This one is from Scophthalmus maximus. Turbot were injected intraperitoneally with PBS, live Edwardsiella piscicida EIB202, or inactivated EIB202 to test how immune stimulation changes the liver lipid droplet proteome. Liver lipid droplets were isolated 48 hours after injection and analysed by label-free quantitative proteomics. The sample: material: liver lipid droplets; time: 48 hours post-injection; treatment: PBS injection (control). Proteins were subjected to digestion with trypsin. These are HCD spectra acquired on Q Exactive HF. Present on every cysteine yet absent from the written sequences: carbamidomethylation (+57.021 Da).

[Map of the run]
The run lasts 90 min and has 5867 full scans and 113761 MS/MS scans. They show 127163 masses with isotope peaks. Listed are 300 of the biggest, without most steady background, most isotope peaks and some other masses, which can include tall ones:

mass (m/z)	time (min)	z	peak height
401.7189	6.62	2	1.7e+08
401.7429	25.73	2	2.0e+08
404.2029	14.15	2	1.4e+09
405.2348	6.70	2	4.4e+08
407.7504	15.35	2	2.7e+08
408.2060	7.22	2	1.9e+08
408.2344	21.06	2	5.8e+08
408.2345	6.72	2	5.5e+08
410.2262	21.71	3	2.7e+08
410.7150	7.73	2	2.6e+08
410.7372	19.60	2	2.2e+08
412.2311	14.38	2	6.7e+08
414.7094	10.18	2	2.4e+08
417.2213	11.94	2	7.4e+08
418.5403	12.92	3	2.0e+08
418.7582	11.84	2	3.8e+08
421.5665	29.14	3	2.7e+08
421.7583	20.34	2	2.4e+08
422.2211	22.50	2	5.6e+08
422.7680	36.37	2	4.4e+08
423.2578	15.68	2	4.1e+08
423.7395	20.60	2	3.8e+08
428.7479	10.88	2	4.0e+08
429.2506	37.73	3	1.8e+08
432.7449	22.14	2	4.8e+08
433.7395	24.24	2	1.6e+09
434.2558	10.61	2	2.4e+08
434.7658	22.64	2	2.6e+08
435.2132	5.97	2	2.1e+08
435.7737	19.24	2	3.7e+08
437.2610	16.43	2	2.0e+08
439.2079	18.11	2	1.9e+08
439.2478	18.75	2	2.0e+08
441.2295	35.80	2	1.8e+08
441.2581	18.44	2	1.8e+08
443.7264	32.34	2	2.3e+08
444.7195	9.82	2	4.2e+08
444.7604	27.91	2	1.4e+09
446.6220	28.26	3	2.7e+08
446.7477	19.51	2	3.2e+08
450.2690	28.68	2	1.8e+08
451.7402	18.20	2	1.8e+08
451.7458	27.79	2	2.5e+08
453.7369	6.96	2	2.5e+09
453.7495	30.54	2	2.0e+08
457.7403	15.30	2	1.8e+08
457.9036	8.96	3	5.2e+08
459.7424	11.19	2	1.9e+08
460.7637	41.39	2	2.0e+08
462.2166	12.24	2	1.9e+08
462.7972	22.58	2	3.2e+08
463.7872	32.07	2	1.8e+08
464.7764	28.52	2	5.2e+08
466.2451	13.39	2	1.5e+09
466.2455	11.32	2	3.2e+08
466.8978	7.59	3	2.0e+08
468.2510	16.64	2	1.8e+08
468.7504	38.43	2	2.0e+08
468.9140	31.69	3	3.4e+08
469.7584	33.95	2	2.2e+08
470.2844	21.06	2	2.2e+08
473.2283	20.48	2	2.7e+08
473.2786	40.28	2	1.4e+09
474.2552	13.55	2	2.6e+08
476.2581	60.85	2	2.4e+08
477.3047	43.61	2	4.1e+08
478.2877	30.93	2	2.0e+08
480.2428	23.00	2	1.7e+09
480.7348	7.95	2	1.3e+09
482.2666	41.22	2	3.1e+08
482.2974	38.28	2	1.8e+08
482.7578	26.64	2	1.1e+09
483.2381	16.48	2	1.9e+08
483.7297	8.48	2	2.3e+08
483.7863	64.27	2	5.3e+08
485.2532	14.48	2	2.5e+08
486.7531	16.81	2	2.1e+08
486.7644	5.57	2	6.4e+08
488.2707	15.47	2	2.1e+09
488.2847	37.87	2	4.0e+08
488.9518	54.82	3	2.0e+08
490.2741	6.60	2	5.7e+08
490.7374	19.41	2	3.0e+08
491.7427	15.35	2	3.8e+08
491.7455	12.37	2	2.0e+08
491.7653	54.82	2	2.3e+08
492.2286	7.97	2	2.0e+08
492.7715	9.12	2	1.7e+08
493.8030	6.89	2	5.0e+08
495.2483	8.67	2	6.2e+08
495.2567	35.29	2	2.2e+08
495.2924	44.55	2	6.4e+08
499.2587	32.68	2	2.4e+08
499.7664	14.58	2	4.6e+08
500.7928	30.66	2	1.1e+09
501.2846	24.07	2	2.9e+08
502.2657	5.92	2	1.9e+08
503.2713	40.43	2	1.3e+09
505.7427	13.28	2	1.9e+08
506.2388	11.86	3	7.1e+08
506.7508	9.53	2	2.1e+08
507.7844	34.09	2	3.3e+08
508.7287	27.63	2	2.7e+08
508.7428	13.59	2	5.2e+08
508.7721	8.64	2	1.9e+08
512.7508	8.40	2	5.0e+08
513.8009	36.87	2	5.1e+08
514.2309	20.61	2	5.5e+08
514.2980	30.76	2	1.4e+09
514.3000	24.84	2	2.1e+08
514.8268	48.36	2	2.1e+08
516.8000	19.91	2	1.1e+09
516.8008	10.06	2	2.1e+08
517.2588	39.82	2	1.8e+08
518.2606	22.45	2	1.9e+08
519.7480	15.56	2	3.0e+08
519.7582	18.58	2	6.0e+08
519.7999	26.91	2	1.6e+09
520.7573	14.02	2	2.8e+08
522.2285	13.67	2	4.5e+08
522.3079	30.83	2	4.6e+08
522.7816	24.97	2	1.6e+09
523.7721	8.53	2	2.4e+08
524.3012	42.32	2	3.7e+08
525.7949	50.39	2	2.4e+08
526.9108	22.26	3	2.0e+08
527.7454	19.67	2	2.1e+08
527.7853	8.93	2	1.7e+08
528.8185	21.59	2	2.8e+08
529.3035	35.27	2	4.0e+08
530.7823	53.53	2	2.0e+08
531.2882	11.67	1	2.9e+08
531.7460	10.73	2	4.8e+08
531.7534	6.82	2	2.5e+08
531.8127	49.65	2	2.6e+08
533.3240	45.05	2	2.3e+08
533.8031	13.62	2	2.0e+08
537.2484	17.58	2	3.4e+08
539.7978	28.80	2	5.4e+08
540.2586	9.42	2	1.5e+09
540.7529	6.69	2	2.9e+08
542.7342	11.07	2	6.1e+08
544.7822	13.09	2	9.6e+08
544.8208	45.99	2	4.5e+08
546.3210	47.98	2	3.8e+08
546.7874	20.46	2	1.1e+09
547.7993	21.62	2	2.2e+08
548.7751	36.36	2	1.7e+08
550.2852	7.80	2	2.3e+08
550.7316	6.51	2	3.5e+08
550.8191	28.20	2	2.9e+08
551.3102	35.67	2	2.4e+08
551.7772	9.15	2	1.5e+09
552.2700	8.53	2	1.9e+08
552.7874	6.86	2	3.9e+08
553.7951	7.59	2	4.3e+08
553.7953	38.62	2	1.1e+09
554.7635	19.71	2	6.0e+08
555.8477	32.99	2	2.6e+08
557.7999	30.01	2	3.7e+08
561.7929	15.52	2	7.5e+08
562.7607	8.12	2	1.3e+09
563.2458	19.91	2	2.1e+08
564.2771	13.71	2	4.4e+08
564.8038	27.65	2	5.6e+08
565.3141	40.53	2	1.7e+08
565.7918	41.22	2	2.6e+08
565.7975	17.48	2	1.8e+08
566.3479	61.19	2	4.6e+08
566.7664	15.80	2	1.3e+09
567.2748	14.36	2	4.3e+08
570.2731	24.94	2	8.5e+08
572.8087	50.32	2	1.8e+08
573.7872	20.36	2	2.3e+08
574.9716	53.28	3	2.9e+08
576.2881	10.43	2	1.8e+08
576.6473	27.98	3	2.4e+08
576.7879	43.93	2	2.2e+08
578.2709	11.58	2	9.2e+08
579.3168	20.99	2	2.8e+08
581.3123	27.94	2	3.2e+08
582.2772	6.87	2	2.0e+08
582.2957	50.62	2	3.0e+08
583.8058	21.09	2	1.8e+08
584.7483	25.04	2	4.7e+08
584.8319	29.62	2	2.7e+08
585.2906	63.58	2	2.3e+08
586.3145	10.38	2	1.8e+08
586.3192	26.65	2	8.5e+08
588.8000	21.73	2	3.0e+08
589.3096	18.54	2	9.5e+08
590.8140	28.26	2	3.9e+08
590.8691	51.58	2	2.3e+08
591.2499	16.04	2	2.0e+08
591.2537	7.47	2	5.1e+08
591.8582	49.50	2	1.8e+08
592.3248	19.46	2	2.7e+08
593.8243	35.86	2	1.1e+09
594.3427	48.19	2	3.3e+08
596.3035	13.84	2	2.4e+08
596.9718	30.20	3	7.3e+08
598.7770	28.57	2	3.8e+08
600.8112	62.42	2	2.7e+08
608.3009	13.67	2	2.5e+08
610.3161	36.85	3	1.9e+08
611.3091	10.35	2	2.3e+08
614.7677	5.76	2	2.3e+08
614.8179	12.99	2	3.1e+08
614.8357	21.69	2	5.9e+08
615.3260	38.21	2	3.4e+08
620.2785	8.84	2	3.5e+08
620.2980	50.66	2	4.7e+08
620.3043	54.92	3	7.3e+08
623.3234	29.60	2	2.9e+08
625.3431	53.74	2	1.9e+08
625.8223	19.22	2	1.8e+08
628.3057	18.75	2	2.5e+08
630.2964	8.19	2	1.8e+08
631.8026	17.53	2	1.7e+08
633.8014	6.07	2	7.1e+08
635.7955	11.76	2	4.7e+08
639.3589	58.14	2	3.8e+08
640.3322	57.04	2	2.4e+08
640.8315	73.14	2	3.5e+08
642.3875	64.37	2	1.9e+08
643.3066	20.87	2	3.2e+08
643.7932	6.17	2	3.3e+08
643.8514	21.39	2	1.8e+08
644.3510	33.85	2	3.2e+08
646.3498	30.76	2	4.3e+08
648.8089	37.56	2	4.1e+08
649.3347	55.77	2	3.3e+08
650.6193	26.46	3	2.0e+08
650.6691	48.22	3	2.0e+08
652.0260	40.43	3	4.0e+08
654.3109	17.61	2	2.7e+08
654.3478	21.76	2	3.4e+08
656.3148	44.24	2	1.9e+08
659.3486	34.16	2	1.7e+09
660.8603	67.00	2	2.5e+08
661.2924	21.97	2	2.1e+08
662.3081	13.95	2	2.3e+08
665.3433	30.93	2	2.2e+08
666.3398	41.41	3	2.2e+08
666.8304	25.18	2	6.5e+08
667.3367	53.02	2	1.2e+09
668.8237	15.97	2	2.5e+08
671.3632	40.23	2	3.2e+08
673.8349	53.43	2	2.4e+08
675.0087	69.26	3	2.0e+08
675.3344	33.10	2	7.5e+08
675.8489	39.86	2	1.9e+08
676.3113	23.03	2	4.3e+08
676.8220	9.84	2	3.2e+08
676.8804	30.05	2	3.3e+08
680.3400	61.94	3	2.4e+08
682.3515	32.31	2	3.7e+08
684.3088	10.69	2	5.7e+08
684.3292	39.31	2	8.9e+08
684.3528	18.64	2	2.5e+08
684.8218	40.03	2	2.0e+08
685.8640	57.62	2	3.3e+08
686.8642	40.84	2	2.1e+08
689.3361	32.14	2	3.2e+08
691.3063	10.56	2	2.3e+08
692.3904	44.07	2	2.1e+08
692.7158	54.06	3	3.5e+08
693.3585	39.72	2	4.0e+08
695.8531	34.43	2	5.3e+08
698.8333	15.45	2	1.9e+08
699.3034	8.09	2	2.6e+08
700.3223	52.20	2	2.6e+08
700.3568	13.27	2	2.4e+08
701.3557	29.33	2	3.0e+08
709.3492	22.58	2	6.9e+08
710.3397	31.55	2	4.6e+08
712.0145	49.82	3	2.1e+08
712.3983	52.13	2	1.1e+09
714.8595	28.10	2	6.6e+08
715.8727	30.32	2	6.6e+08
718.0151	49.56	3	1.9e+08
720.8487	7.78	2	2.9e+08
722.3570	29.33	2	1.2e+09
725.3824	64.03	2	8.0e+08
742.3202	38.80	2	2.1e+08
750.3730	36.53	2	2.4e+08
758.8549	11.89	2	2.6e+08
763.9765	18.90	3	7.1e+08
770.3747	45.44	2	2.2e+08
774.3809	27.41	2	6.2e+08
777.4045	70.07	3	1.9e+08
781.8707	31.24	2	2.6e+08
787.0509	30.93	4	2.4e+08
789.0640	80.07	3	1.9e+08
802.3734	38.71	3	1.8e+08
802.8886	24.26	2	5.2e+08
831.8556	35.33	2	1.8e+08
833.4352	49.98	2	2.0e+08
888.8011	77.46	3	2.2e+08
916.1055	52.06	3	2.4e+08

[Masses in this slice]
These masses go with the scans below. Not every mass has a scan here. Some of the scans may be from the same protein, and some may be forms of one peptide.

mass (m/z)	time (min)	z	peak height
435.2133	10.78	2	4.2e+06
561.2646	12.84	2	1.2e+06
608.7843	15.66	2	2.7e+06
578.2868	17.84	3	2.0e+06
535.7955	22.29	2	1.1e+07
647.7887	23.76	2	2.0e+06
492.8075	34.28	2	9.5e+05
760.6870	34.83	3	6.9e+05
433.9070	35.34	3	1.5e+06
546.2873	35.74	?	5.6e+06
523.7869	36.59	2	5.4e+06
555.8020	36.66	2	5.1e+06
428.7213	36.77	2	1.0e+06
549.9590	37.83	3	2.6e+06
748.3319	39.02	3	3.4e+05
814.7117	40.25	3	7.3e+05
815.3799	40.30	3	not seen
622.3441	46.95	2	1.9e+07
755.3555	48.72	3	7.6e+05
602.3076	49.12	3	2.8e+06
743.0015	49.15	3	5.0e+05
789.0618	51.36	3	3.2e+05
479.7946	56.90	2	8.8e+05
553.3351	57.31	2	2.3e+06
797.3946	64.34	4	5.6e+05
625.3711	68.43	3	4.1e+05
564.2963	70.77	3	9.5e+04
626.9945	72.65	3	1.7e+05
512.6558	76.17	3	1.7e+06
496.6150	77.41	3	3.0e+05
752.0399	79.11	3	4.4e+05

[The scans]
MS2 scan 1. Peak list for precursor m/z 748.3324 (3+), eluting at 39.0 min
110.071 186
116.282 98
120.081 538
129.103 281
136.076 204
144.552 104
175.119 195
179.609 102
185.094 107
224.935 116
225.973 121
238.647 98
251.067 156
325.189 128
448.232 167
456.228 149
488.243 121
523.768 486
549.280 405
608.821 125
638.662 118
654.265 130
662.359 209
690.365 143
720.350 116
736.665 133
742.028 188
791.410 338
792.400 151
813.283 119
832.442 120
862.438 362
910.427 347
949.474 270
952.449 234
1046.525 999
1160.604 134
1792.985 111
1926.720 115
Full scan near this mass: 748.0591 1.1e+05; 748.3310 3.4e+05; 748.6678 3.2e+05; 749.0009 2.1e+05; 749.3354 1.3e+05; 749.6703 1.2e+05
Proposed sequence: ETFQCM(ox)AQANPSAELTWSR, probability 0.99
Peak labels: imm(F) at 120.081 | y1 at 175.119 | internal PS at 185.094 | y3 at 448.232 | y9²⁺ at 523.768 | y4 at 549.280 | y5 at 662.359 | y6 at 791.410 | b6 at 813.283 | y7 at 862.438 | y8 at 949.474 | y9 at 1046.525

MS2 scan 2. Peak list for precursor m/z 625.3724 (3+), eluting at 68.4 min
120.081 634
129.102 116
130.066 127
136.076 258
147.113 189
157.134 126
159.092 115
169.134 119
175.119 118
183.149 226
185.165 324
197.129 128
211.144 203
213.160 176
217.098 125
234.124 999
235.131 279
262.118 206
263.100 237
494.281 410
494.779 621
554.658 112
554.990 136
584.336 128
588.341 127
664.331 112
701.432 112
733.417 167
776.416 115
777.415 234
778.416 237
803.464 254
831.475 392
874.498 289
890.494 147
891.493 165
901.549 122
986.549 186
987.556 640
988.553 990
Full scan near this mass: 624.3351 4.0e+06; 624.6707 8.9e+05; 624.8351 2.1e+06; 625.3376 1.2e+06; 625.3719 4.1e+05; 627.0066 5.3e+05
Proposed sequence: VLPVLWHQSLLTLAQR, probability 0.90
Peak labels: imm(W) at 159.092 | y1 at 175.119 | a2 at 185.165 | b2 at 213.160 | y14³⁺ at 554.658 | y14³⁺ isotope at 554.990 | y5 at 588.341 | y6 at 701.432 | y12²⁺ at 733.417 | y14²⁺ at 831.475 | y8 at 901.549

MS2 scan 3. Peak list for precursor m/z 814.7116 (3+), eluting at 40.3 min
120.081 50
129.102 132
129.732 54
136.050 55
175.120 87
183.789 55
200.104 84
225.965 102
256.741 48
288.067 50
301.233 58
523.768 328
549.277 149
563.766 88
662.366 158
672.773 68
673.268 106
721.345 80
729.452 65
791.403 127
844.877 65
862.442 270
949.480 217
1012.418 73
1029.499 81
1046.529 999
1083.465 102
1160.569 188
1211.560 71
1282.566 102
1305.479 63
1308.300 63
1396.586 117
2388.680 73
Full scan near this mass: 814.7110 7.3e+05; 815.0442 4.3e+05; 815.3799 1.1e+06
Against scan 1, this peptide measures about 199.14 Da heavier. Shared peaks include scan 1's y1, y4, y5, y6, y7, y8, y9 and y9²⁺. Shifted by that mass: scan 1's b6 to 1012.418 (b8 here).
Proposed sequence: SKETFQCMAQANPSAELTWSR, probability 0.98
Peak labels: imm(F) at 120.081 | y1 at 175.120 | internal AQ at 200.104 | y9²⁺ at 523.768 | y4 at 549.277 | y5 at 662.366 | b6 at 721.345 | y6 at 791.403 | y7 at 862.442 | y8 at 949.480 | b8 at 1012.418 | y9-NH3 at 1029.499 | y9 at 1046.529 | b9 at 1083.465 | y10 at 1160.569 | b11 at 1282.566 | b12 at 1396.586

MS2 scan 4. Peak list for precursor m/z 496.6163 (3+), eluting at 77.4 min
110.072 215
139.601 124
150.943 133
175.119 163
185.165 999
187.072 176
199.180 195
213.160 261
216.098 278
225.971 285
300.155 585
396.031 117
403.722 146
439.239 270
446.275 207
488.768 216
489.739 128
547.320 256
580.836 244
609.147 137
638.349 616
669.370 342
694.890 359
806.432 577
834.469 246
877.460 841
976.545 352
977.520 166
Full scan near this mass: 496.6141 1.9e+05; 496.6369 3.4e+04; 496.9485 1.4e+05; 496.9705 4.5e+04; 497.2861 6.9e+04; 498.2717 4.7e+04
Proposed sequence: VLDALVAHFLSFR, probability 0.99
Peak labels: imm(H) at 110.072 | y1 at 175.119 | a2 at 185.165 | internal DA at 187.072 | b2 at 213.160 | internal LDA at 300.155 | y6²⁺ at 403.722 | y7²⁺ at 439.239 | y8²⁺ at 488.768 | y10²⁺ at 580.836 | y11²⁺ at 638.349 | y5 at 669.370 | y12²⁺ at 694.890 | y6 at 806.432 | y7 at 877.460 | y8 at 976.545

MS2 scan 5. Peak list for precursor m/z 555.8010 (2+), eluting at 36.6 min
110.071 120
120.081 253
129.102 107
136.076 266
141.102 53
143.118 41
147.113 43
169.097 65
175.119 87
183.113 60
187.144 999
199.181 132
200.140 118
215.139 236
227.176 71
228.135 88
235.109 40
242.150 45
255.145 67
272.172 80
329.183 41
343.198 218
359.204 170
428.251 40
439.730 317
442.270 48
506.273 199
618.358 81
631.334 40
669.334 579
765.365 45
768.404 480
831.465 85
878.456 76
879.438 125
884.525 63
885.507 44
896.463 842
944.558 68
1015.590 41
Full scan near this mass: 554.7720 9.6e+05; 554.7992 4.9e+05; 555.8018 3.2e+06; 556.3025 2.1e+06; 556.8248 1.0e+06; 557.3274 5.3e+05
Proposed sequence: TIQVYFSPR, probability 0.99
Peak labels: imm(F) at 120.081 | imm(Y) at 136.076 | y1 at 175.119 | a2 at 187.144 | internal QV-CO at 200.140 | b2 at 215.139 | internal QV at 228.135 | internal FS at 235.109 | internal IQ at 242.150 | y2-NH3 at 255.145 | y2 at 272.172 | b3 at 343.198 | y3 at 359.204 | y7-H2O²⁺ at 439.730 | b4 at 442.270 | y4 at 506.273 | y5 at 669.334 | y6 at 768.404 | y7-H2O at 878.456 | y7-NH3 at 879.438 | y7 at 896.463

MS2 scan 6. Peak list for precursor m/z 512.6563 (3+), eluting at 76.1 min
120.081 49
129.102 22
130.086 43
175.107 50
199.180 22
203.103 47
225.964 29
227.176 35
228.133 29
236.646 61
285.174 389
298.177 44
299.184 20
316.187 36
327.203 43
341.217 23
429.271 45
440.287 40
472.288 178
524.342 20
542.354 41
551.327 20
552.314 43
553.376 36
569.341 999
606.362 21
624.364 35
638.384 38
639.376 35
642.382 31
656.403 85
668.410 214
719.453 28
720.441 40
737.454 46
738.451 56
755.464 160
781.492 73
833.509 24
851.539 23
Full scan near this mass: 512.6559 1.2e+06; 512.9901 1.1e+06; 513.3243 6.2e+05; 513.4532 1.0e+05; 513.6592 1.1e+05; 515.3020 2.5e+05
Proposed sequence: TTILLNVLVPPVTR, probability 0.99
Peak labels: a2 at 175.107 | internal IL-CO at 199.180 | b2 at 203.103 | internal IL at 227.176 | y4-NH3²⁺ at 228.133 | y4²⁺ at 236.646 | y5²⁺ at 285.174 | b3-H2O at 298.177 | b3 at 316.187 | internal LNV at 327.203 | internal LLN at 341.217 | b4 at 429.271 | internal LLNV at 440.287 | y4 at 472.288 | b5-H2O at 524.342 | b5 at 542.354 | y5-H2O at 551.327 | y5-NH3 at 552.314 | y5 at 569.341 | b6-H2O at 638.384 | b6-NH3 at 639.376 | b6 at 656.403 | y6 at 668.410 | b7-H2O at 737.454 | b7 at 755.464 | y7 at 781.492

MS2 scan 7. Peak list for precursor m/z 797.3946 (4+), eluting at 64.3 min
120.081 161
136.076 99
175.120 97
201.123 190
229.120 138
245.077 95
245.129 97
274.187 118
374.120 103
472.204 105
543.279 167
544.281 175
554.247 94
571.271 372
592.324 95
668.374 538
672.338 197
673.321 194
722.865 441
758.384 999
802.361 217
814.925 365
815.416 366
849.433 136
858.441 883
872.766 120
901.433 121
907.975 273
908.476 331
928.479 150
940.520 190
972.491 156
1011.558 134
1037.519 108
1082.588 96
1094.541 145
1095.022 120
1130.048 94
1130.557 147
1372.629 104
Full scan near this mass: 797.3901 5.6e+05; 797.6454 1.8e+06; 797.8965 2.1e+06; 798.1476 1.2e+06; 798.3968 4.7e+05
Proposed sequence: VEDNLPFLADEEVSIATCTAAGSKPPAEVR, probability 0.99
Peak labels: imm(F) at 120.081 | y1 at 175.120 | a2 at 201.123 | b2 at 229.120 | internal ED at 245.077 | internal PF at 245.129 | y2 at 274.187 | internal DEE at 374.120 | internal EDNL at 472.204 | a5 at 543.279 | b5-NH3 at 554.247 | b5 at 571.271 | y12²⁺ at 592.324 | y6 at 668.374 | y13²⁺ at 672.338 | internal PFLADE at 673.321 | y14²⁺ at 722.865 | y15²⁺ at 758.384 | y16²⁺ at 814.925 | y17-H2O²⁺ at 849.433 | y17²⁺ at 858.441 | y25³⁺ at 872.766 | y18²⁺ at 907.975 | y18²⁺ isotope at 908.476 | b8 at 928.479 | y9 at 940.520 | y19²⁺ at 972.491 | y10 at 1011.558 | y11 at 1082.588 | y21²⁺ at 1094.541 | y22²⁺ at 1130.048 | y22²⁺ isotope at 1130.557 | b12 at 1372.629

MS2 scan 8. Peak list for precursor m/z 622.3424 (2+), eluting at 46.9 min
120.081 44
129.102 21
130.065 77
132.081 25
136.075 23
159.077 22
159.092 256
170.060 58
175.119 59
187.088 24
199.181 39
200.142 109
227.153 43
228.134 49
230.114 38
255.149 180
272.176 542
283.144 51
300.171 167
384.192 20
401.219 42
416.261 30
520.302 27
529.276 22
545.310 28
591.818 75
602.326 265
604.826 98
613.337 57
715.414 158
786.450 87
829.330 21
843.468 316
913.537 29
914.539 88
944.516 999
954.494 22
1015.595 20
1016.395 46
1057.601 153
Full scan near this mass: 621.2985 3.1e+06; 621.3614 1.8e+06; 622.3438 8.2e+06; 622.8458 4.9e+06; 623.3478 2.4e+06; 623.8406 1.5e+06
Proposed sequence: WLTGALGEQLR, probability 0.99
Peak labels: internal TG at 159.077 | imm(W) at 159.092 | y1 at 175.119 | internal TGA at 230.114 | a2 at 272.176 | b2 at 300.171 | b3 at 401.219 | y3 at 416.261 | y10-H2O²⁺ at 520.302 | b5 at 529.276 | y4 at 545.310 | y5 at 602.326 | parent-H2O²⁺ at 613.337 | y6 at 715.414 | y7 at 786.450 | y8 at 843.468 | y9 at 944.516 | y10 at 1057.601

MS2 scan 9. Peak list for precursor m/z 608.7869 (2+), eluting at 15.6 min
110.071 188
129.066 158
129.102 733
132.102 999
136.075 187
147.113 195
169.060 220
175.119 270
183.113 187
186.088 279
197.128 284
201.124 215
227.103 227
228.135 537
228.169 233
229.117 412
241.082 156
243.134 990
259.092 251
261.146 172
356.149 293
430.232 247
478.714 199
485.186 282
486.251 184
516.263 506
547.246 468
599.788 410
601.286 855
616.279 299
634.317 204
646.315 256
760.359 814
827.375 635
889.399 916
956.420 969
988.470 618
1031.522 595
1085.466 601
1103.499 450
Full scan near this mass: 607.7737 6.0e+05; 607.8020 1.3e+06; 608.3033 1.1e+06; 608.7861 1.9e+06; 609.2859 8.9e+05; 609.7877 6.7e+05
Proposed sequence: VKEEDPEEEL, probability 0.90
Peak labels: y1 at 132.102 | b2 at 228.169 | y2-H2O at 243.134 | y2 at 261.146 | b8²⁺ at 478.714 | internal PEEE at 485.186 | b4 at 486.251 | parent-H2O²⁺ at 599.788 | b5 at 601.286 | y5 at 616.279 | b7 at 827.375 | b8 at 956.420 | b9 at 1085.466

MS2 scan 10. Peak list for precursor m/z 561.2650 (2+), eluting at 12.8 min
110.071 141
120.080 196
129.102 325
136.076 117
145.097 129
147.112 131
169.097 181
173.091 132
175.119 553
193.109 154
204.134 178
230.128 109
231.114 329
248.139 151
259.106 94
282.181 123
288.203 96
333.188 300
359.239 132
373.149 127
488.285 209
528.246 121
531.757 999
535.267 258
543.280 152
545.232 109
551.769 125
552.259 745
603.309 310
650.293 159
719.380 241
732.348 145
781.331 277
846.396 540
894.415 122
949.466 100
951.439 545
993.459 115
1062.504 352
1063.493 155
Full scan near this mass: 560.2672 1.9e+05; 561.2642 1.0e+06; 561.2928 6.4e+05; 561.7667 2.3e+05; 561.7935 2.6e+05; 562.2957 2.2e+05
Proposed sequence: QFNEDEAIR, probability 0.99
Peak labels: imm(F) at 120.080 | y1 at 175.119 | a2 at 248.139 | b2-NH3 at 259.106 | y2 at 288.203 | y3 at 359.239 | b3-NH3 at 373.149 | y4 at 488.285 | parent-H2O²⁺ at 552.259 | y5 at 603.309 | y6 at 732.348 | y7 at 846.396 | y8 at 993.459

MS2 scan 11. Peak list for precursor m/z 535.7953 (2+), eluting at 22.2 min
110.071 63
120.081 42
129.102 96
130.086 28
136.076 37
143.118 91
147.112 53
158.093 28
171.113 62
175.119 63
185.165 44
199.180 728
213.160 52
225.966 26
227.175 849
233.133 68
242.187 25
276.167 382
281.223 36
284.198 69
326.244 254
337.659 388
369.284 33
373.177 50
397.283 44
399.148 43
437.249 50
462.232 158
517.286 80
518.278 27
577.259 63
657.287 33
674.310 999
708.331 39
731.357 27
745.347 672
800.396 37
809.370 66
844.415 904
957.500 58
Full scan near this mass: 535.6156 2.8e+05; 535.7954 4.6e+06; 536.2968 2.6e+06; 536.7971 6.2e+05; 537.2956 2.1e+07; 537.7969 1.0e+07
Proposed sequence: LLVAPDADTR, probability 0.99
Peak labels: internal VA-CO at 143.118 | y1-NH3 at 158.093 | internal VA at 171.113 | y1 at 175.119 | internal LV-CO at 185.165 | a2 at 199.180 | internal LV at 213.160 | b2 at 227.175 | y2 at 276.167 | internal LVA at 284.198 | b3 at 326.244 | y6²⁺ at 337.659 | a4 at 369.284 | y7²⁺ at 373.177 | b4 at 397.283 | internal PDAD at 399.148 | y4 at 462.232 | y5 at 577.259 | y6-NH3 at 657.287 | y6 at 674.310 | y7 at 745.347 | y8 at 844.415 | y9 at 957.500

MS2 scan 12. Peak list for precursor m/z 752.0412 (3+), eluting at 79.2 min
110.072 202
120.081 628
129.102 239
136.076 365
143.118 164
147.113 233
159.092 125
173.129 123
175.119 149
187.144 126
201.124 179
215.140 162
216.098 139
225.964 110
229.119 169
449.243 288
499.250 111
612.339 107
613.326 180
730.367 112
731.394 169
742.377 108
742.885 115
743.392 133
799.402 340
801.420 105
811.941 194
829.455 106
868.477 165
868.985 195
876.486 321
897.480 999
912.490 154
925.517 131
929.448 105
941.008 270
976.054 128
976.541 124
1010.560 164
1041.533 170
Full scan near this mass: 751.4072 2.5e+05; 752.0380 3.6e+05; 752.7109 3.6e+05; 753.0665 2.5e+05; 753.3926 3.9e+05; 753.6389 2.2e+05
Proposed sequence: ELQQLAMDVGQELGYGDFLK, probability 0.90
Peak labels: imm(F) at 120.081 | y1-H2O at 129.102 | imm(Y) at 136.076 | y1 at 147.113 | a2 at 215.140 | b4 at 499.250 | b5 at 612.339 | y6 at 742.377 | y7 at 799.402 | y8 at 912.490 | b8 at 929.448 | y9 at 1041.533

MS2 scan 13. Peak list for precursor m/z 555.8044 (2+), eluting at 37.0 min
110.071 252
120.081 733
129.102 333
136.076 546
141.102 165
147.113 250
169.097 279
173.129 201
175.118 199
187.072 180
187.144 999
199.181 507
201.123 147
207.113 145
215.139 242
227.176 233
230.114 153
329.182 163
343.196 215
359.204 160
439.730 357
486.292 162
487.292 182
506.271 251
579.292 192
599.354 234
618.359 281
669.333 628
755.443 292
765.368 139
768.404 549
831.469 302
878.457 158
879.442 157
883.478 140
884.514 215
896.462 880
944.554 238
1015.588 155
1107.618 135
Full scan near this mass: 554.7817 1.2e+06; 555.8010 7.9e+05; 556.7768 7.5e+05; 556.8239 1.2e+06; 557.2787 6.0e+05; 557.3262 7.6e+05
Same precursor as scan 5 and at about the same time. Shared peaks include scan 5's b2, b3, y1, y3, y4, y5, y6 and y7.
Proposed sequence: TIQVYFSPR, probability 0.99
Peak labels: imm(F) at 120.081 | imm(Y) at 136.076 | y1 at 175.118 | a2 at 187.144 | b2 at 215.139 | b3 at 343.196 | y3 at 359.204 | y7-H2O²⁺ at 439.730 | y4 at 506.271 | y5 at 669.333 | y6 at 768.404 | y7-H2O at 878.457 | y7-NH3 at 879.442 | y7 at 896.462

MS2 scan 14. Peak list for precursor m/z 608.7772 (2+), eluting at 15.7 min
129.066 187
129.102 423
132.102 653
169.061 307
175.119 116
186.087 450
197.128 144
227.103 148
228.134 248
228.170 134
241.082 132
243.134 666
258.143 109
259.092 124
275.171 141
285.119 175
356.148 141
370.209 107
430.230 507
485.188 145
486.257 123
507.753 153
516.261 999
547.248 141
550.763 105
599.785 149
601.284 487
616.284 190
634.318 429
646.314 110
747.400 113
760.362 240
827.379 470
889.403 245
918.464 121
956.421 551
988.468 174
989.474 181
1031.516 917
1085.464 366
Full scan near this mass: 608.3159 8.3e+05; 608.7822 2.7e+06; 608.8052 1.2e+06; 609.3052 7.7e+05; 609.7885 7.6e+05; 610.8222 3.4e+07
The same precursor as scan 9 and at about the same time. The peaks in common include scan 9's b2, b4, b5, b7, b8, b9, y1 and y5.
Proposed sequence: VKEEDPEEEL, probability 0.90
Peak labels: y1 at 132.102 | b2 at 228.170 | y2-H2O at 243.134 | internal PEE at 356.148 | internal PEEE at 485.188 | b4 at 486.257 | b5 at 601.284 | y5 at 616.284 | b7 at 827.379 | b8 at 956.421 | b9 at 1085.464

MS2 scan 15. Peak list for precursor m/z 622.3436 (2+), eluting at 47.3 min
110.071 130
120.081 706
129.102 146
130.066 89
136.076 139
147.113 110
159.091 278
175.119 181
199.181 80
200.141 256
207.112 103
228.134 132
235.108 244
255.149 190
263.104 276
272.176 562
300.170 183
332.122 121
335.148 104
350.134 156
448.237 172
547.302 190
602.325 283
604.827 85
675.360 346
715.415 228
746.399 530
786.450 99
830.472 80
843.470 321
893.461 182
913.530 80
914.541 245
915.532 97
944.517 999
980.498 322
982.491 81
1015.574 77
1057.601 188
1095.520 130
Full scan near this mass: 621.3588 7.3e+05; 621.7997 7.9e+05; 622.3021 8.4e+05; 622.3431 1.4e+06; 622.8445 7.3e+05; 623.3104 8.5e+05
Same precursor as scan 8 and at about the same time. Recurring here: that scan's b2, y1, y5, y6, y7, y8, y9 and y10.
Proposed sequence: WLTGALGEQLR, probability 0.99
Peak labels: imm(W) at 159.091 | y1 at 175.119 | a2 at 272.176 | b2 at 300.170 | y5 at 602.325 | y6 at 715.415 | y7 at 786.450 | y8 at 843.470 | y9 at 944.517 | y10 at 1057.601
Probably co-isolated: FDSFAQVLCR [z=2] - b2 at 263.104 | y2 at 335.148 | b3 at 350.134 | y3 at 448.237 | y4 at 547.302 | y5 at 675.360 | y6 at 746.399 | y7 at 893.461 | y8 at 980.498 | y9 at 1095.520

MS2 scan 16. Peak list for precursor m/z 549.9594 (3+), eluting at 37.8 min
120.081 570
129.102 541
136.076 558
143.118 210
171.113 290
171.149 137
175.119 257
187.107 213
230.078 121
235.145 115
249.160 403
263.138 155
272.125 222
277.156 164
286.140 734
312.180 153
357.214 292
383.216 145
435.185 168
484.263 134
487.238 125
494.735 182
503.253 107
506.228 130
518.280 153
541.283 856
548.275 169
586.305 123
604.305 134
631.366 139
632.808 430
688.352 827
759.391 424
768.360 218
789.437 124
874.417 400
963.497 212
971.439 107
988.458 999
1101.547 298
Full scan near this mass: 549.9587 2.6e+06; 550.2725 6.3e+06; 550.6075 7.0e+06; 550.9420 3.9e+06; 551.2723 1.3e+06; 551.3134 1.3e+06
Proposed sequence: VVQCVVSSSALLEEK, probability 0.90
Peak labels: y1-H2O at 129.102 | a2 at 171.149 | b4 at 487.238 | y4 at 518.280 | b5 at 586.305 | y5 at 631.366 | y7 at 789.437 | y9 at 963.497
Probably co-isolated: LGDVYINDAFGTAHR [z=3] - b2 at 171.113 | y1 at 175.119 | b3 at 286.140 | y2 at 312.180 | y3 at 383.216 | y4 at 484.263 | y5 at 541.283 | b5 at 548.275 | y6 at 688.352 | y7 at 759.391 | y8 at 874.417 | y9 at 988.458 | y10 at 1101.547

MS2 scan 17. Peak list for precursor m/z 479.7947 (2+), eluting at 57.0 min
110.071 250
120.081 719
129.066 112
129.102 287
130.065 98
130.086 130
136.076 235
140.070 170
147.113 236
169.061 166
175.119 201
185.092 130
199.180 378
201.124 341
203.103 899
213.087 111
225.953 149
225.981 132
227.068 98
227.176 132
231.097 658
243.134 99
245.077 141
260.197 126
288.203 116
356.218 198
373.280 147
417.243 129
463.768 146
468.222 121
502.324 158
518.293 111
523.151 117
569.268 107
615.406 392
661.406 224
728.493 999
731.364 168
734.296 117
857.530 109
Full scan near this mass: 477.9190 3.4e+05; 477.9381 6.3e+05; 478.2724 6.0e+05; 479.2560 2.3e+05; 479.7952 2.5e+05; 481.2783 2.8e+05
Proposed sequence: TELLELLK, probability 0.99
Peak labels: y1-H2O at 129.102 | y1-NH3 at 130.086 | y1 at 147.113 | internal LL-CO at 199.180 | a2 at 203.103 | b2-H2O at 213.087 | internal LL at 227.176 | b2 at 231.097 | internal EL at 243.134 | y2 at 260.197 | internal ELL at 356.218 | y3 at 373.280 | y4 at 502.324 | y5 at 615.406 | y6 at 728.493 | y7 at 857.530

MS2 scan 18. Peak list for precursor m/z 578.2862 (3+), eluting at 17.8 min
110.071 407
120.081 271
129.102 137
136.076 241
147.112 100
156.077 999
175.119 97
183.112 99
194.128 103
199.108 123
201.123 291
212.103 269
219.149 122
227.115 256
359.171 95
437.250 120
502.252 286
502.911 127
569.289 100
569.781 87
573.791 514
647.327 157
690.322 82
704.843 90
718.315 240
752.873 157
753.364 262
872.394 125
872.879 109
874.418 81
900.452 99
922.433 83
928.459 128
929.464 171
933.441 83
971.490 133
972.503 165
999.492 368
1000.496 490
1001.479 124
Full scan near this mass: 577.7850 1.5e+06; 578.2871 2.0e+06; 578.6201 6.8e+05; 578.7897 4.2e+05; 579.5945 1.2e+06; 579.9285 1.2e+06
Proposed sequence: DIPNFPQSTVHGHAGR, probability 0.90
Peak labels: imm(H) at 110.071 | imm(F) at 120.081 | y1 at 175.119 | a2 at 201.123 | internal PNF at 359.171 | y14³⁺ at 502.252 | y11²⁺ at 573.791 | b12²⁺ at 647.327 | y14²⁺ at 752.873

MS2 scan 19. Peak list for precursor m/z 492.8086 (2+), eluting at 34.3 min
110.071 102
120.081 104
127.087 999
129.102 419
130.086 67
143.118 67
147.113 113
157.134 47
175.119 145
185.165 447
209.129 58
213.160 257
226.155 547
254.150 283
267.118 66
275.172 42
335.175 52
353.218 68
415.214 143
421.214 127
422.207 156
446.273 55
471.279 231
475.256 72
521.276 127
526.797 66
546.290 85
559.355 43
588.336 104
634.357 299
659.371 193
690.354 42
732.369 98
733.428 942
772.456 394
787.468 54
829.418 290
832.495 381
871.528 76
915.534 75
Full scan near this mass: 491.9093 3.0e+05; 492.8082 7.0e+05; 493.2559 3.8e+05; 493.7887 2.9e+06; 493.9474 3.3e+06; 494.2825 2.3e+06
Proposed sequence: IVLAIAEGAK, probability 0.99
Peak labels: y1-H2O at 129.102 | y1-NH3 at 130.086 | y1 at 147.113 | a2 at 185.165 | b2 at 213.160 | y3 at 275.172 | y5 at 475.256 | y6 at 588.336 | y7 at 659.371 | y8 at 772.456 | y9 at 871.528

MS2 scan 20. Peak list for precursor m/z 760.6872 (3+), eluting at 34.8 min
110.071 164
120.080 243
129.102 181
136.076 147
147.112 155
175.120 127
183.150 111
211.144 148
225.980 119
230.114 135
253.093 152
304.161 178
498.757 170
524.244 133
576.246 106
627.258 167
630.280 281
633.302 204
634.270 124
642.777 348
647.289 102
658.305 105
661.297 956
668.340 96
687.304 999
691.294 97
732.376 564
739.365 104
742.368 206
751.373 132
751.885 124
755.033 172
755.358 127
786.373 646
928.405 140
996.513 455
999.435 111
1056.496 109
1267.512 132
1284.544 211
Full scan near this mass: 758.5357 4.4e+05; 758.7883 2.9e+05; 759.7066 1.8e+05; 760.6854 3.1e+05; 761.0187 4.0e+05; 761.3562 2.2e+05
Proposed sequence: DHLNM(ox)PGFAGNNPLVGPNDER, probability 0.99
Peak labels: imm(H) at 110.071 | imm(F) at 120.080 | y1 at 175.120 | internal PL-CO at 183.150 | internal PL at 211.144 | b2 at 253.093 | y2 at 304.161 | y9²⁺ at 498.757 | b5 at 627.258 | y5 at 630.280 | b12-NH3²⁺ at 634.270 | b12²⁺ at 642.777 | y6 at 687.304 | b13²⁺ at 691.294 | y7 at 786.373 | b8 at 928.405 | y9 at 996.513 | b9 at 999.435 | b12-NH3 at 1267.512 | b12 at 1284.544

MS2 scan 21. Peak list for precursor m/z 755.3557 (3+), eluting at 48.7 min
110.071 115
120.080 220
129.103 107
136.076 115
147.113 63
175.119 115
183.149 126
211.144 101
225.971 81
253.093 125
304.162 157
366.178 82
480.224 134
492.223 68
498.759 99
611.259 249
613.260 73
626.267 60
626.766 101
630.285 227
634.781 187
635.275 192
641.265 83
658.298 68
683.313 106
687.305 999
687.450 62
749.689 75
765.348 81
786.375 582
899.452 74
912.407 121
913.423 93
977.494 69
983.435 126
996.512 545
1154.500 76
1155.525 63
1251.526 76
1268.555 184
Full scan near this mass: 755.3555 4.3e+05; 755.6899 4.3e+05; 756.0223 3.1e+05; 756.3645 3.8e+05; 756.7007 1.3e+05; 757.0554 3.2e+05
Compared with scan 20, the neutral mass is about 15.99 Da lighter. The peaks in common include that scan's b2, y1, y2, y5, y6, y7, y9 and y9²⁺. Shifted by that mass, divided by the ion's charge: scan 20's b5 to 611.259, b8 to 912.407, b9 to 983.435, b12 to 1268.555, b12²⁺ to 634.781.
Proposed sequence: DHLNMPGFAGNNPLVGPNDER, probability 0.99
Peak labels: imm(H) at 110.071 | imm(F) at 120.080 | y1 at 175.119 | internal PL-CO at 183.149 | internal PL at 211.144 | b2 at 253.093 | y2 at 304.162 | b3 at 366.178 | b4 at 480.224 | b9²⁺ at 492.223 | y9²⁺ at 498.759 | b5 at 611.259 | y5-NH3 at 613.260 | b12-NH3²⁺ at 626.267 | y5 at 630.285 | b12²⁺ at 634.781 | b13²⁺ at 683.313 | y6 at 687.305 | parent-NH3³⁺ at 749.689 | b7 at 765.348 | y7 at 786.375 | y8 at 899.452 | b8 at 912.407 | b9 at 983.435 | y9 at 996.512 | b11 at 1154.500 | b12-NH3 at 1251.526 | b12 at 1268.555

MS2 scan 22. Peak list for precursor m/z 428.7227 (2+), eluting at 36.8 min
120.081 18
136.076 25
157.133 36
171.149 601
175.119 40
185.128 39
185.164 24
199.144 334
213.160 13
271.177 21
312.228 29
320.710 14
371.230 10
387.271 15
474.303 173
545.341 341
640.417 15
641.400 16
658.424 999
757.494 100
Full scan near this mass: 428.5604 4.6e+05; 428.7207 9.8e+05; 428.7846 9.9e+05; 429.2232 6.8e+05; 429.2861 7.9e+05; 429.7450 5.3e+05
Proposed sequence: unassigned
Some peaks fit a peptide that may have been co-isolated: VVLASVLR [z=2] - y1 at 175.119 | b2 at 199.144 | b3 at 312.228 | y3 at 387.271 | y4 at 474.303 | y5 at 545.341 | y6 at 658.424 | y7 at 757.494

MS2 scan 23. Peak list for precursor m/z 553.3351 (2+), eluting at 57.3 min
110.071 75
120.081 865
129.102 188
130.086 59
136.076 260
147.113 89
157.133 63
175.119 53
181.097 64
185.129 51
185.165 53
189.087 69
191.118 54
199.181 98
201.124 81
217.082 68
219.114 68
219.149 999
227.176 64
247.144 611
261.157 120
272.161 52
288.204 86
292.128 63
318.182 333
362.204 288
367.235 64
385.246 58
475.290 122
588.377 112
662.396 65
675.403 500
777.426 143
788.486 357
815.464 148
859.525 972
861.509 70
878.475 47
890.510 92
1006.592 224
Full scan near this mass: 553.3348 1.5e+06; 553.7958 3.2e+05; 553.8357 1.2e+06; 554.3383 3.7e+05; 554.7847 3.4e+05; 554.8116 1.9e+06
Proposed sequence: VFALSLITNK, probability 0.99
Peak labels: imm(F) at 120.081 | y1-H2O at 129.102 | y1-NH3 at 130.086 | y1 at 147.113 | internal AL-CO at 157.133 | internal AL at 185.129 | internal FA-CO at 191.118 | internal LI-CO at 199.181 | internal LS at 201.124 | internal FA at 219.114 | a2 at 219.149 | internal LI at 227.176 | b2 at 247.144 | y2 at 261.157 | internal ALS at 272.161 | b3 at 318.182 | y3 at 362.204 | internal ALSL at 385.246 | y4 at 475.290 | y5 at 588.377 | y6 at 675.403 | y7 at 788.486 | y8 at 859.525 | y9 at 1006.592

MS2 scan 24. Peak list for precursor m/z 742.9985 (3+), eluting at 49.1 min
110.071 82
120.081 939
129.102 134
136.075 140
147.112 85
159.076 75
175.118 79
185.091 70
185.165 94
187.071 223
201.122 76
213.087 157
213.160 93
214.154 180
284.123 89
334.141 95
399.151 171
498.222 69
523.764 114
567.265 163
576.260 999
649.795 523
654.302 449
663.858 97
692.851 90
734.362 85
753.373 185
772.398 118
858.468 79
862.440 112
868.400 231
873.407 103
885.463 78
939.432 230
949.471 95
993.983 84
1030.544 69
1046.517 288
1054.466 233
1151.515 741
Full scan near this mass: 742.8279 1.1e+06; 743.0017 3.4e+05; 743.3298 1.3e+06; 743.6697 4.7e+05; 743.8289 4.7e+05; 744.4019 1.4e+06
Compared with scan 1, this peptide measures about 16.00 Da lighter. Recurring here: that scan's y1, y7, y8, y9 and y9²⁺.
Proposed sequence: ETFQCMAQANPSAELTWSR, probability 0.60
Peak labels: imm(F) at 120.081 | y1 at 175.118 | b2-H2O at 213.087 | y9²⁺ at 523.764 | y7 at 862.440 | y8 at 949.471 | y9 at 1046.517
Probably co-isolated: GEFPDADVSGFMGR [z=2] - b2 at 187.071 | y5 at 567.265 | y6 at 654.302 | y7 at 753.373 | y8 at 868.400 | y9 at 939.432 | y11 at 1151.515

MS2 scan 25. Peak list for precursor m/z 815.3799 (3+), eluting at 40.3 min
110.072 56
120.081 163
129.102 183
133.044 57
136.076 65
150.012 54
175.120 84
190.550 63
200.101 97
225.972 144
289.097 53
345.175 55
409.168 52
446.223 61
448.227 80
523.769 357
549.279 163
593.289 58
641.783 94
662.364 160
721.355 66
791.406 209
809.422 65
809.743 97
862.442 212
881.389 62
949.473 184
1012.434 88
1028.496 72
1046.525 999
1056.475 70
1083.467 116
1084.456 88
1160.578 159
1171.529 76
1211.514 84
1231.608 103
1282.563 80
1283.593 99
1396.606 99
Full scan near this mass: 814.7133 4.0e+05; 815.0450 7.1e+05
Proposed sequence: SKETFQCMAQANPSAELTWSR as its M+2 isotope, probability 0.99
Peak labels: imm(F) at 120.081 | imm(C(cam)) at 133.044 | y1 at 175.120 | internal QC at 289.097 | b3 at 345.175 | b4 at 446.223 | y3 at 448.227 | y9²⁺ at 523.769 | y4 at 549.279 | b5 at 593.289 | b11²⁺ at 641.783 | y5 at 662.364 | b6 at 721.355 | y6 at 791.406 | y7 at 862.442 | b7 at 881.389 | y8 at 949.473 | b8 at 1012.434 | y9-H2O at 1028.496 | y9 at 1046.525 | b9 at 1083.467 | y10 at 1160.578 | b10 at 1211.514 | y11 at 1231.608 | b11 at 1282.563 | b12 at 1396.606

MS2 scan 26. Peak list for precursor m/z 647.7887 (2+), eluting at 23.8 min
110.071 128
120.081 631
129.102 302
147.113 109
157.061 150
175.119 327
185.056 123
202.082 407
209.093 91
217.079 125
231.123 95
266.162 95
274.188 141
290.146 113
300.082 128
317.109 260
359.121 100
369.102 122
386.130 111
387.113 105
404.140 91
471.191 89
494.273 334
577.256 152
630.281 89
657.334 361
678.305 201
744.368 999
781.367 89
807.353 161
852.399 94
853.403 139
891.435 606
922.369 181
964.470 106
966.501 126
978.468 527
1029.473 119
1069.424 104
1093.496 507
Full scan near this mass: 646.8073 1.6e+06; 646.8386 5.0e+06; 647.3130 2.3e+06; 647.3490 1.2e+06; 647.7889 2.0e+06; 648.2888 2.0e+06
Proposed sequence: SNDSFSYGYVR, probability 0.99
Peak labels: imm(F) at 120.081 | y1 at 175.119 | b2-NH3 at 185.056 | b2 at 202.082 | y2 at 274.188 | b3-NH3 at 300.082 | b3 at 317.109 | b4-H2O at 386.130 | b4-NH3 at 387.113 | b4 at 404.140 | y4 at 494.273 | y5 at 657.334 | y6 at 744.368 | y7 at 891.435 | y8 at 978.468 | y9 at 1093.496

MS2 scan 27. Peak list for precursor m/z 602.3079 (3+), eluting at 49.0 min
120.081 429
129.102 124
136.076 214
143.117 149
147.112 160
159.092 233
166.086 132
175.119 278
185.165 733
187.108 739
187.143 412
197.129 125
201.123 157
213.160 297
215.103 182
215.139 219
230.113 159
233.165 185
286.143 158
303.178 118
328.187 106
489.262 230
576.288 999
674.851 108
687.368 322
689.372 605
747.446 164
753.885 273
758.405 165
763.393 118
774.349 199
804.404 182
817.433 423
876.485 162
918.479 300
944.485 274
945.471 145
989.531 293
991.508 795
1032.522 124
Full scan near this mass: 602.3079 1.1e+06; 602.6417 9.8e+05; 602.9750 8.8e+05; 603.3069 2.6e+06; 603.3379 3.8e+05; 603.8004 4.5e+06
Proposed sequence: LVDSTEELTQISWQR, probability 0.99
Peak labels: imm(W) at 159.092 | y1 at 175.119 | a2 at 185.165 | internal VD-CO at 187.108 | internal LT-CO at 187.143 | internal LT-H2O at 197.129 | internal IS at 201.123 | b2 at 213.160 | internal VD at 215.103 | internal LT at 215.139 | internal TQ at 230.113 | y2 at 303.178 | b3 at 328.187 | y3 at 489.262 | y4 at 576.288 | y5 at 689.372 | b7 at 774.349 | y6 at 817.433 | y7 at 918.479

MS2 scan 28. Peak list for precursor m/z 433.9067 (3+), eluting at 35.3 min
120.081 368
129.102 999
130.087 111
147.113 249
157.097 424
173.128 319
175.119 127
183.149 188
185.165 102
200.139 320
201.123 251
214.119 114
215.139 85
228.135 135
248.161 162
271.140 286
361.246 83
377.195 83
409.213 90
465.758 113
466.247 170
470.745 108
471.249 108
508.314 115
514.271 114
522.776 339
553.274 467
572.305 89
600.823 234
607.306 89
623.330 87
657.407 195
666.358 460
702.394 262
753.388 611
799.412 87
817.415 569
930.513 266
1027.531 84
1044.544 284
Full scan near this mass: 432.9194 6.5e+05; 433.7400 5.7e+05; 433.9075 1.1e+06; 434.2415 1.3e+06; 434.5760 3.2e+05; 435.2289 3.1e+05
Proposed sequence: VGVNLDGHFLTK, probability 0.90
Peak labels: imm(F) at 120.081 | a2 at 129.102 | y1-NH3 at 130.087 | y1 at 147.113 | b2 at 157.097 | internal NL-CO at 200.139 | internal VN at 214.119 | internal LT at 215.139 | internal NL at 228.135 | y2 at 248.161 | internal GVN at 271.140 | y3 at 361.246 | y7²⁺ at 409.213 | y8²⁺ at 465.758 | y4 at 508.314 | y9-NH3²⁺ at 514.271 | y9²⁺ at 522.776 | y10²⁺ at 572.305 | y11²⁺ at 600.823 | y6 at 702.394 | y7-H2O at 799.412 | y7 at 817.415 | y8 at 930.513 | y9-NH3 at 1027.531 | y9 at 1044.544

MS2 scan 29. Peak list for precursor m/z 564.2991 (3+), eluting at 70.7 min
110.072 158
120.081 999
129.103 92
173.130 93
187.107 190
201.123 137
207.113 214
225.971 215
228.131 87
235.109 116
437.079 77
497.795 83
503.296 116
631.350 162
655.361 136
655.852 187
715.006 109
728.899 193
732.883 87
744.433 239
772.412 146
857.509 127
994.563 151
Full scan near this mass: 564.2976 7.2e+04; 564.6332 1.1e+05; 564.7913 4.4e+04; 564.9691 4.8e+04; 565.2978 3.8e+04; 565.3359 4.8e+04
Proposed sequence: FSFSEVHILLDEVR, probability 0.99
Peak labels: imm(H) at 110.072 | imm(F) at 120.081 | a2 at 207.113 | b2 at 235.109 | y8²⁺ at 497.795 | y5 at 631.350 | y11²⁺ at 655.361 | y12²⁺ at 728.899 | y6 at 744.433 | y13²⁺ at 772.412 | y7 at 857.509 | y8 at 994.563

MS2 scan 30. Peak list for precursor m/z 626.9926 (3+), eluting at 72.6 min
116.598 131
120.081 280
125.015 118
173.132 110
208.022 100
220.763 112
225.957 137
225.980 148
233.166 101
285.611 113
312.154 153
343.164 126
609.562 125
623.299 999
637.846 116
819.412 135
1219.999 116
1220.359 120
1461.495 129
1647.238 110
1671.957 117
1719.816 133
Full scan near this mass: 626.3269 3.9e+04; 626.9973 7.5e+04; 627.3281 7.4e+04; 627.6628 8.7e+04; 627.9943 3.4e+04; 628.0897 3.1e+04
Proposed sequence: not identified

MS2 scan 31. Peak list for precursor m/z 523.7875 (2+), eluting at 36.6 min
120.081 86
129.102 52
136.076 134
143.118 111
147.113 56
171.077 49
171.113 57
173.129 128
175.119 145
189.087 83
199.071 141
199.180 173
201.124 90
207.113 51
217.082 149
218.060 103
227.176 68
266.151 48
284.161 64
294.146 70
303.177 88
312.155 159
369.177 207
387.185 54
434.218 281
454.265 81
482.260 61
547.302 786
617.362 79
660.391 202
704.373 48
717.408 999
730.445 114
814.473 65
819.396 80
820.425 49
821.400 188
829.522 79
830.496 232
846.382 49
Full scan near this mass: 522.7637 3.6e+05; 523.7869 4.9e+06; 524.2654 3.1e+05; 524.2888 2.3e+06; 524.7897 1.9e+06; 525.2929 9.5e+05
Proposed sequence: ESIGILMQR, probability 0.99
Peak labels: internal IG-CO at 143.118 | internal IG at 171.113 | internal SI-CO at 173.129 | y1 at 175.119 | a2 at 189.087 | b2-H2O at 199.071 | internal IL-CO at 199.180 | internal SI at 201.124 | b2 at 217.082 | internal IL at 227.176 | y2 at 303.177 | b3-H2O at 312.155 | b4-H2O at 369.177 | b4 at 387.185 | y3 at 434.218 | b5-H2O at 482.260 | y4 at 547.302 | y5 at 660.391 | y6 at 717.408 | y7 at 830.496

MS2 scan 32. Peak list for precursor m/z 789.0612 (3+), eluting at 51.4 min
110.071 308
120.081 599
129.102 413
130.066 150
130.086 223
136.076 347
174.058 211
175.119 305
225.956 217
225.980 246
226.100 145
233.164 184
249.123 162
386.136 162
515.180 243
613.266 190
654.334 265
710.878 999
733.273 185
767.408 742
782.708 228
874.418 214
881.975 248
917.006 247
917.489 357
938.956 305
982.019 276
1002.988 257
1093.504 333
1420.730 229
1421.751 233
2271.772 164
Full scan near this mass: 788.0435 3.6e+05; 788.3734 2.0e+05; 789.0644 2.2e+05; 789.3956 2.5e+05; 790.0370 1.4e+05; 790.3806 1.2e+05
Proposed sequence: (ac)-METEAEVIPIWQNKPHGSTR, probability 0.90
Peak labels: imm(H) at 110.071 | b1 at 174.058 | y1 at 175.119 | b3-H2O at 386.136 | b4-H2O at 515.180 | y6 at 654.334 | y12²⁺ at 710.878 | b6 at 733.273 | y13²⁺ at 767.408 | y16²⁺ at 917.006 | y12 at 1420.730

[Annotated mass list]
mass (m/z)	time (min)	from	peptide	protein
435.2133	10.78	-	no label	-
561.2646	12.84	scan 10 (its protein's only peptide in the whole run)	QFNEDEAIR	ELOVL6 (rests on one peptide)
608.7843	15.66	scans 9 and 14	VKEEDPEEEL	Putative poliovirus receptor-related protein 3-like (A0A2U9C9G0)
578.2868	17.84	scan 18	DIPNFPQSTVHGHAGR	Purine nucleoside phosphorylase (A0A2U9B0K1)
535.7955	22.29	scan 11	LLVAPDADTR	Zinc transporter (A0A2U9C1D1)
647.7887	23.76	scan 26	SNDSFSYGYVR	Zinc transporter (A0A2U9C1D1)
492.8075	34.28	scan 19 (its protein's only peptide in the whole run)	IVLAIAEGAK	hbae4 (or a close relative) (rests on one peptide)
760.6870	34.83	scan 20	DHLNM(ox)PGFAGNNPLVGPNDER	Purine nucleoside phosphorylase (A0A2U9B0K1)
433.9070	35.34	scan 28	VGVNLDGHFLTK	-
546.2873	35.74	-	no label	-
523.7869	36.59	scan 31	ESIGILMQR	Zinc transporter (A0A2U9C1D1)
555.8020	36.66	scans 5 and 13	TIQVYFSPR	Putative poliovirus receptor-related protein 3-like (A0A2U9C9G0)
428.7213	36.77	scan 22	no label	-
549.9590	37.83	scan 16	VVQCVVSSSALLEEK	Putative poliovirus receptor-related protein 3-like (A0A2U9C9G0)
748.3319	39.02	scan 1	ETFQCM(ox)AQANPSAELTWSR	Putative poliovirus receptor-related protein 3-like (A0A2U9C9G0)
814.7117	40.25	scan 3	SKETFQCMAQANPSAELTWSR	Putative poliovirus receptor-related protein 3-like (A0A2U9C9G0)
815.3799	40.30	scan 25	SKETFQCMAQANPSAELTWSR as its M+2 isotope	Putative poliovirus receptor-related protein 3-like (A0A2U9C9G0)
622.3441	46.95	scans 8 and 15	WLTGALGEQLR	Putative poliovirus receptor-related protein 3-like (A0A2U9C9G0)
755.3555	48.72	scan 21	DHLNMPGFAGNNPLVGPNDER	Purine nucleoside phosphorylase (A0A2U9B0K1)
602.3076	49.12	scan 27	LVDSTEELTQISWQR	Putative poliovirus receptor-related protein 3-like (A0A2U9C9G0)
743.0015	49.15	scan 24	ETFQCMAQANPSAELTWSR (uncertain)	Putative poliovirus receptor-related protein 3-like (A0A2U9C9G0), if the peptide is right
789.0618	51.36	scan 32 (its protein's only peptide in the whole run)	(ac)-METEAEVIPIWQNKPHGSTR	mtfr1l (rests on one peptide)
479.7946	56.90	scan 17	TELLELLK	Bystin (A0A6A4SQW1)
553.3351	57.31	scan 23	VFALSLITNK	Purine nucleoside phosphorylase (A0A2U9B0K1)
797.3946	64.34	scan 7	VEDNLPFLADEEVSIATCTAAGSKPPAEVR	Putative poliovirus receptor-related protein 3-like (A0A2U9C9G0)
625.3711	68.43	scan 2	VLPVLWHQSLLTLAQR	Bystin (A0A6A4SQW1)
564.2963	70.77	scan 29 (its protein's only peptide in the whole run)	FSFSEVHILLDEVR	Zgc:153990 (A0A6A4T6K7) (rests on one peptide)
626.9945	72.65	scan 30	no label	-
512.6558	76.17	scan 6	TTILLNVLVPPVTR	Putative poliovirus receptor-related protein 3-like (A0A2U9C9G0)
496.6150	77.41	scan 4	VLDALVAHFLSFR	Bystin (A0A6A4SQW1)
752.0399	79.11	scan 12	ELQQLAMDVGQELGYGDFLK	Purine nucleoside phosphorylase (A0A2U9B0K1)

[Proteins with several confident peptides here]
- Scans 1, 3, 5, 6, 7, 8, 9, 13, 14, 15, 16, 25 and 27: 9 peptides of Putative poliovirus receptor-related protein 3-like (SMAX5B_018281, A0A2U9C9G0). These scans cover residues 55-69, 139-193, 224-238, 243-251, 259-279 and 390-399 of its 399 residues. Scan 24 may belong here too.
- Scans 2, 4 and 17: 3 peptides of Bystin (F2P81_012693, A0A6A4SQW1). These scans cover residues 360-372, 377-392 and 403-410 of its 444 residues.
- Scans 11, 26 and 31: 3 peptides of Zinc transporter (SMAX5B_001053, A0A2U9C1D1). These scans cover residues 923-933, 1119-1127 and 1171-1180 of its 1207 residues.
- Scans 12, 18, 20, 21 and 23: 4 peptides of Purine nucleoside phosphorylase (SMAX5B_010647, A0A2U9B0K1). These scans cover residues 52-67, 134-154, 169-188 and 235-244 of its 289 residues.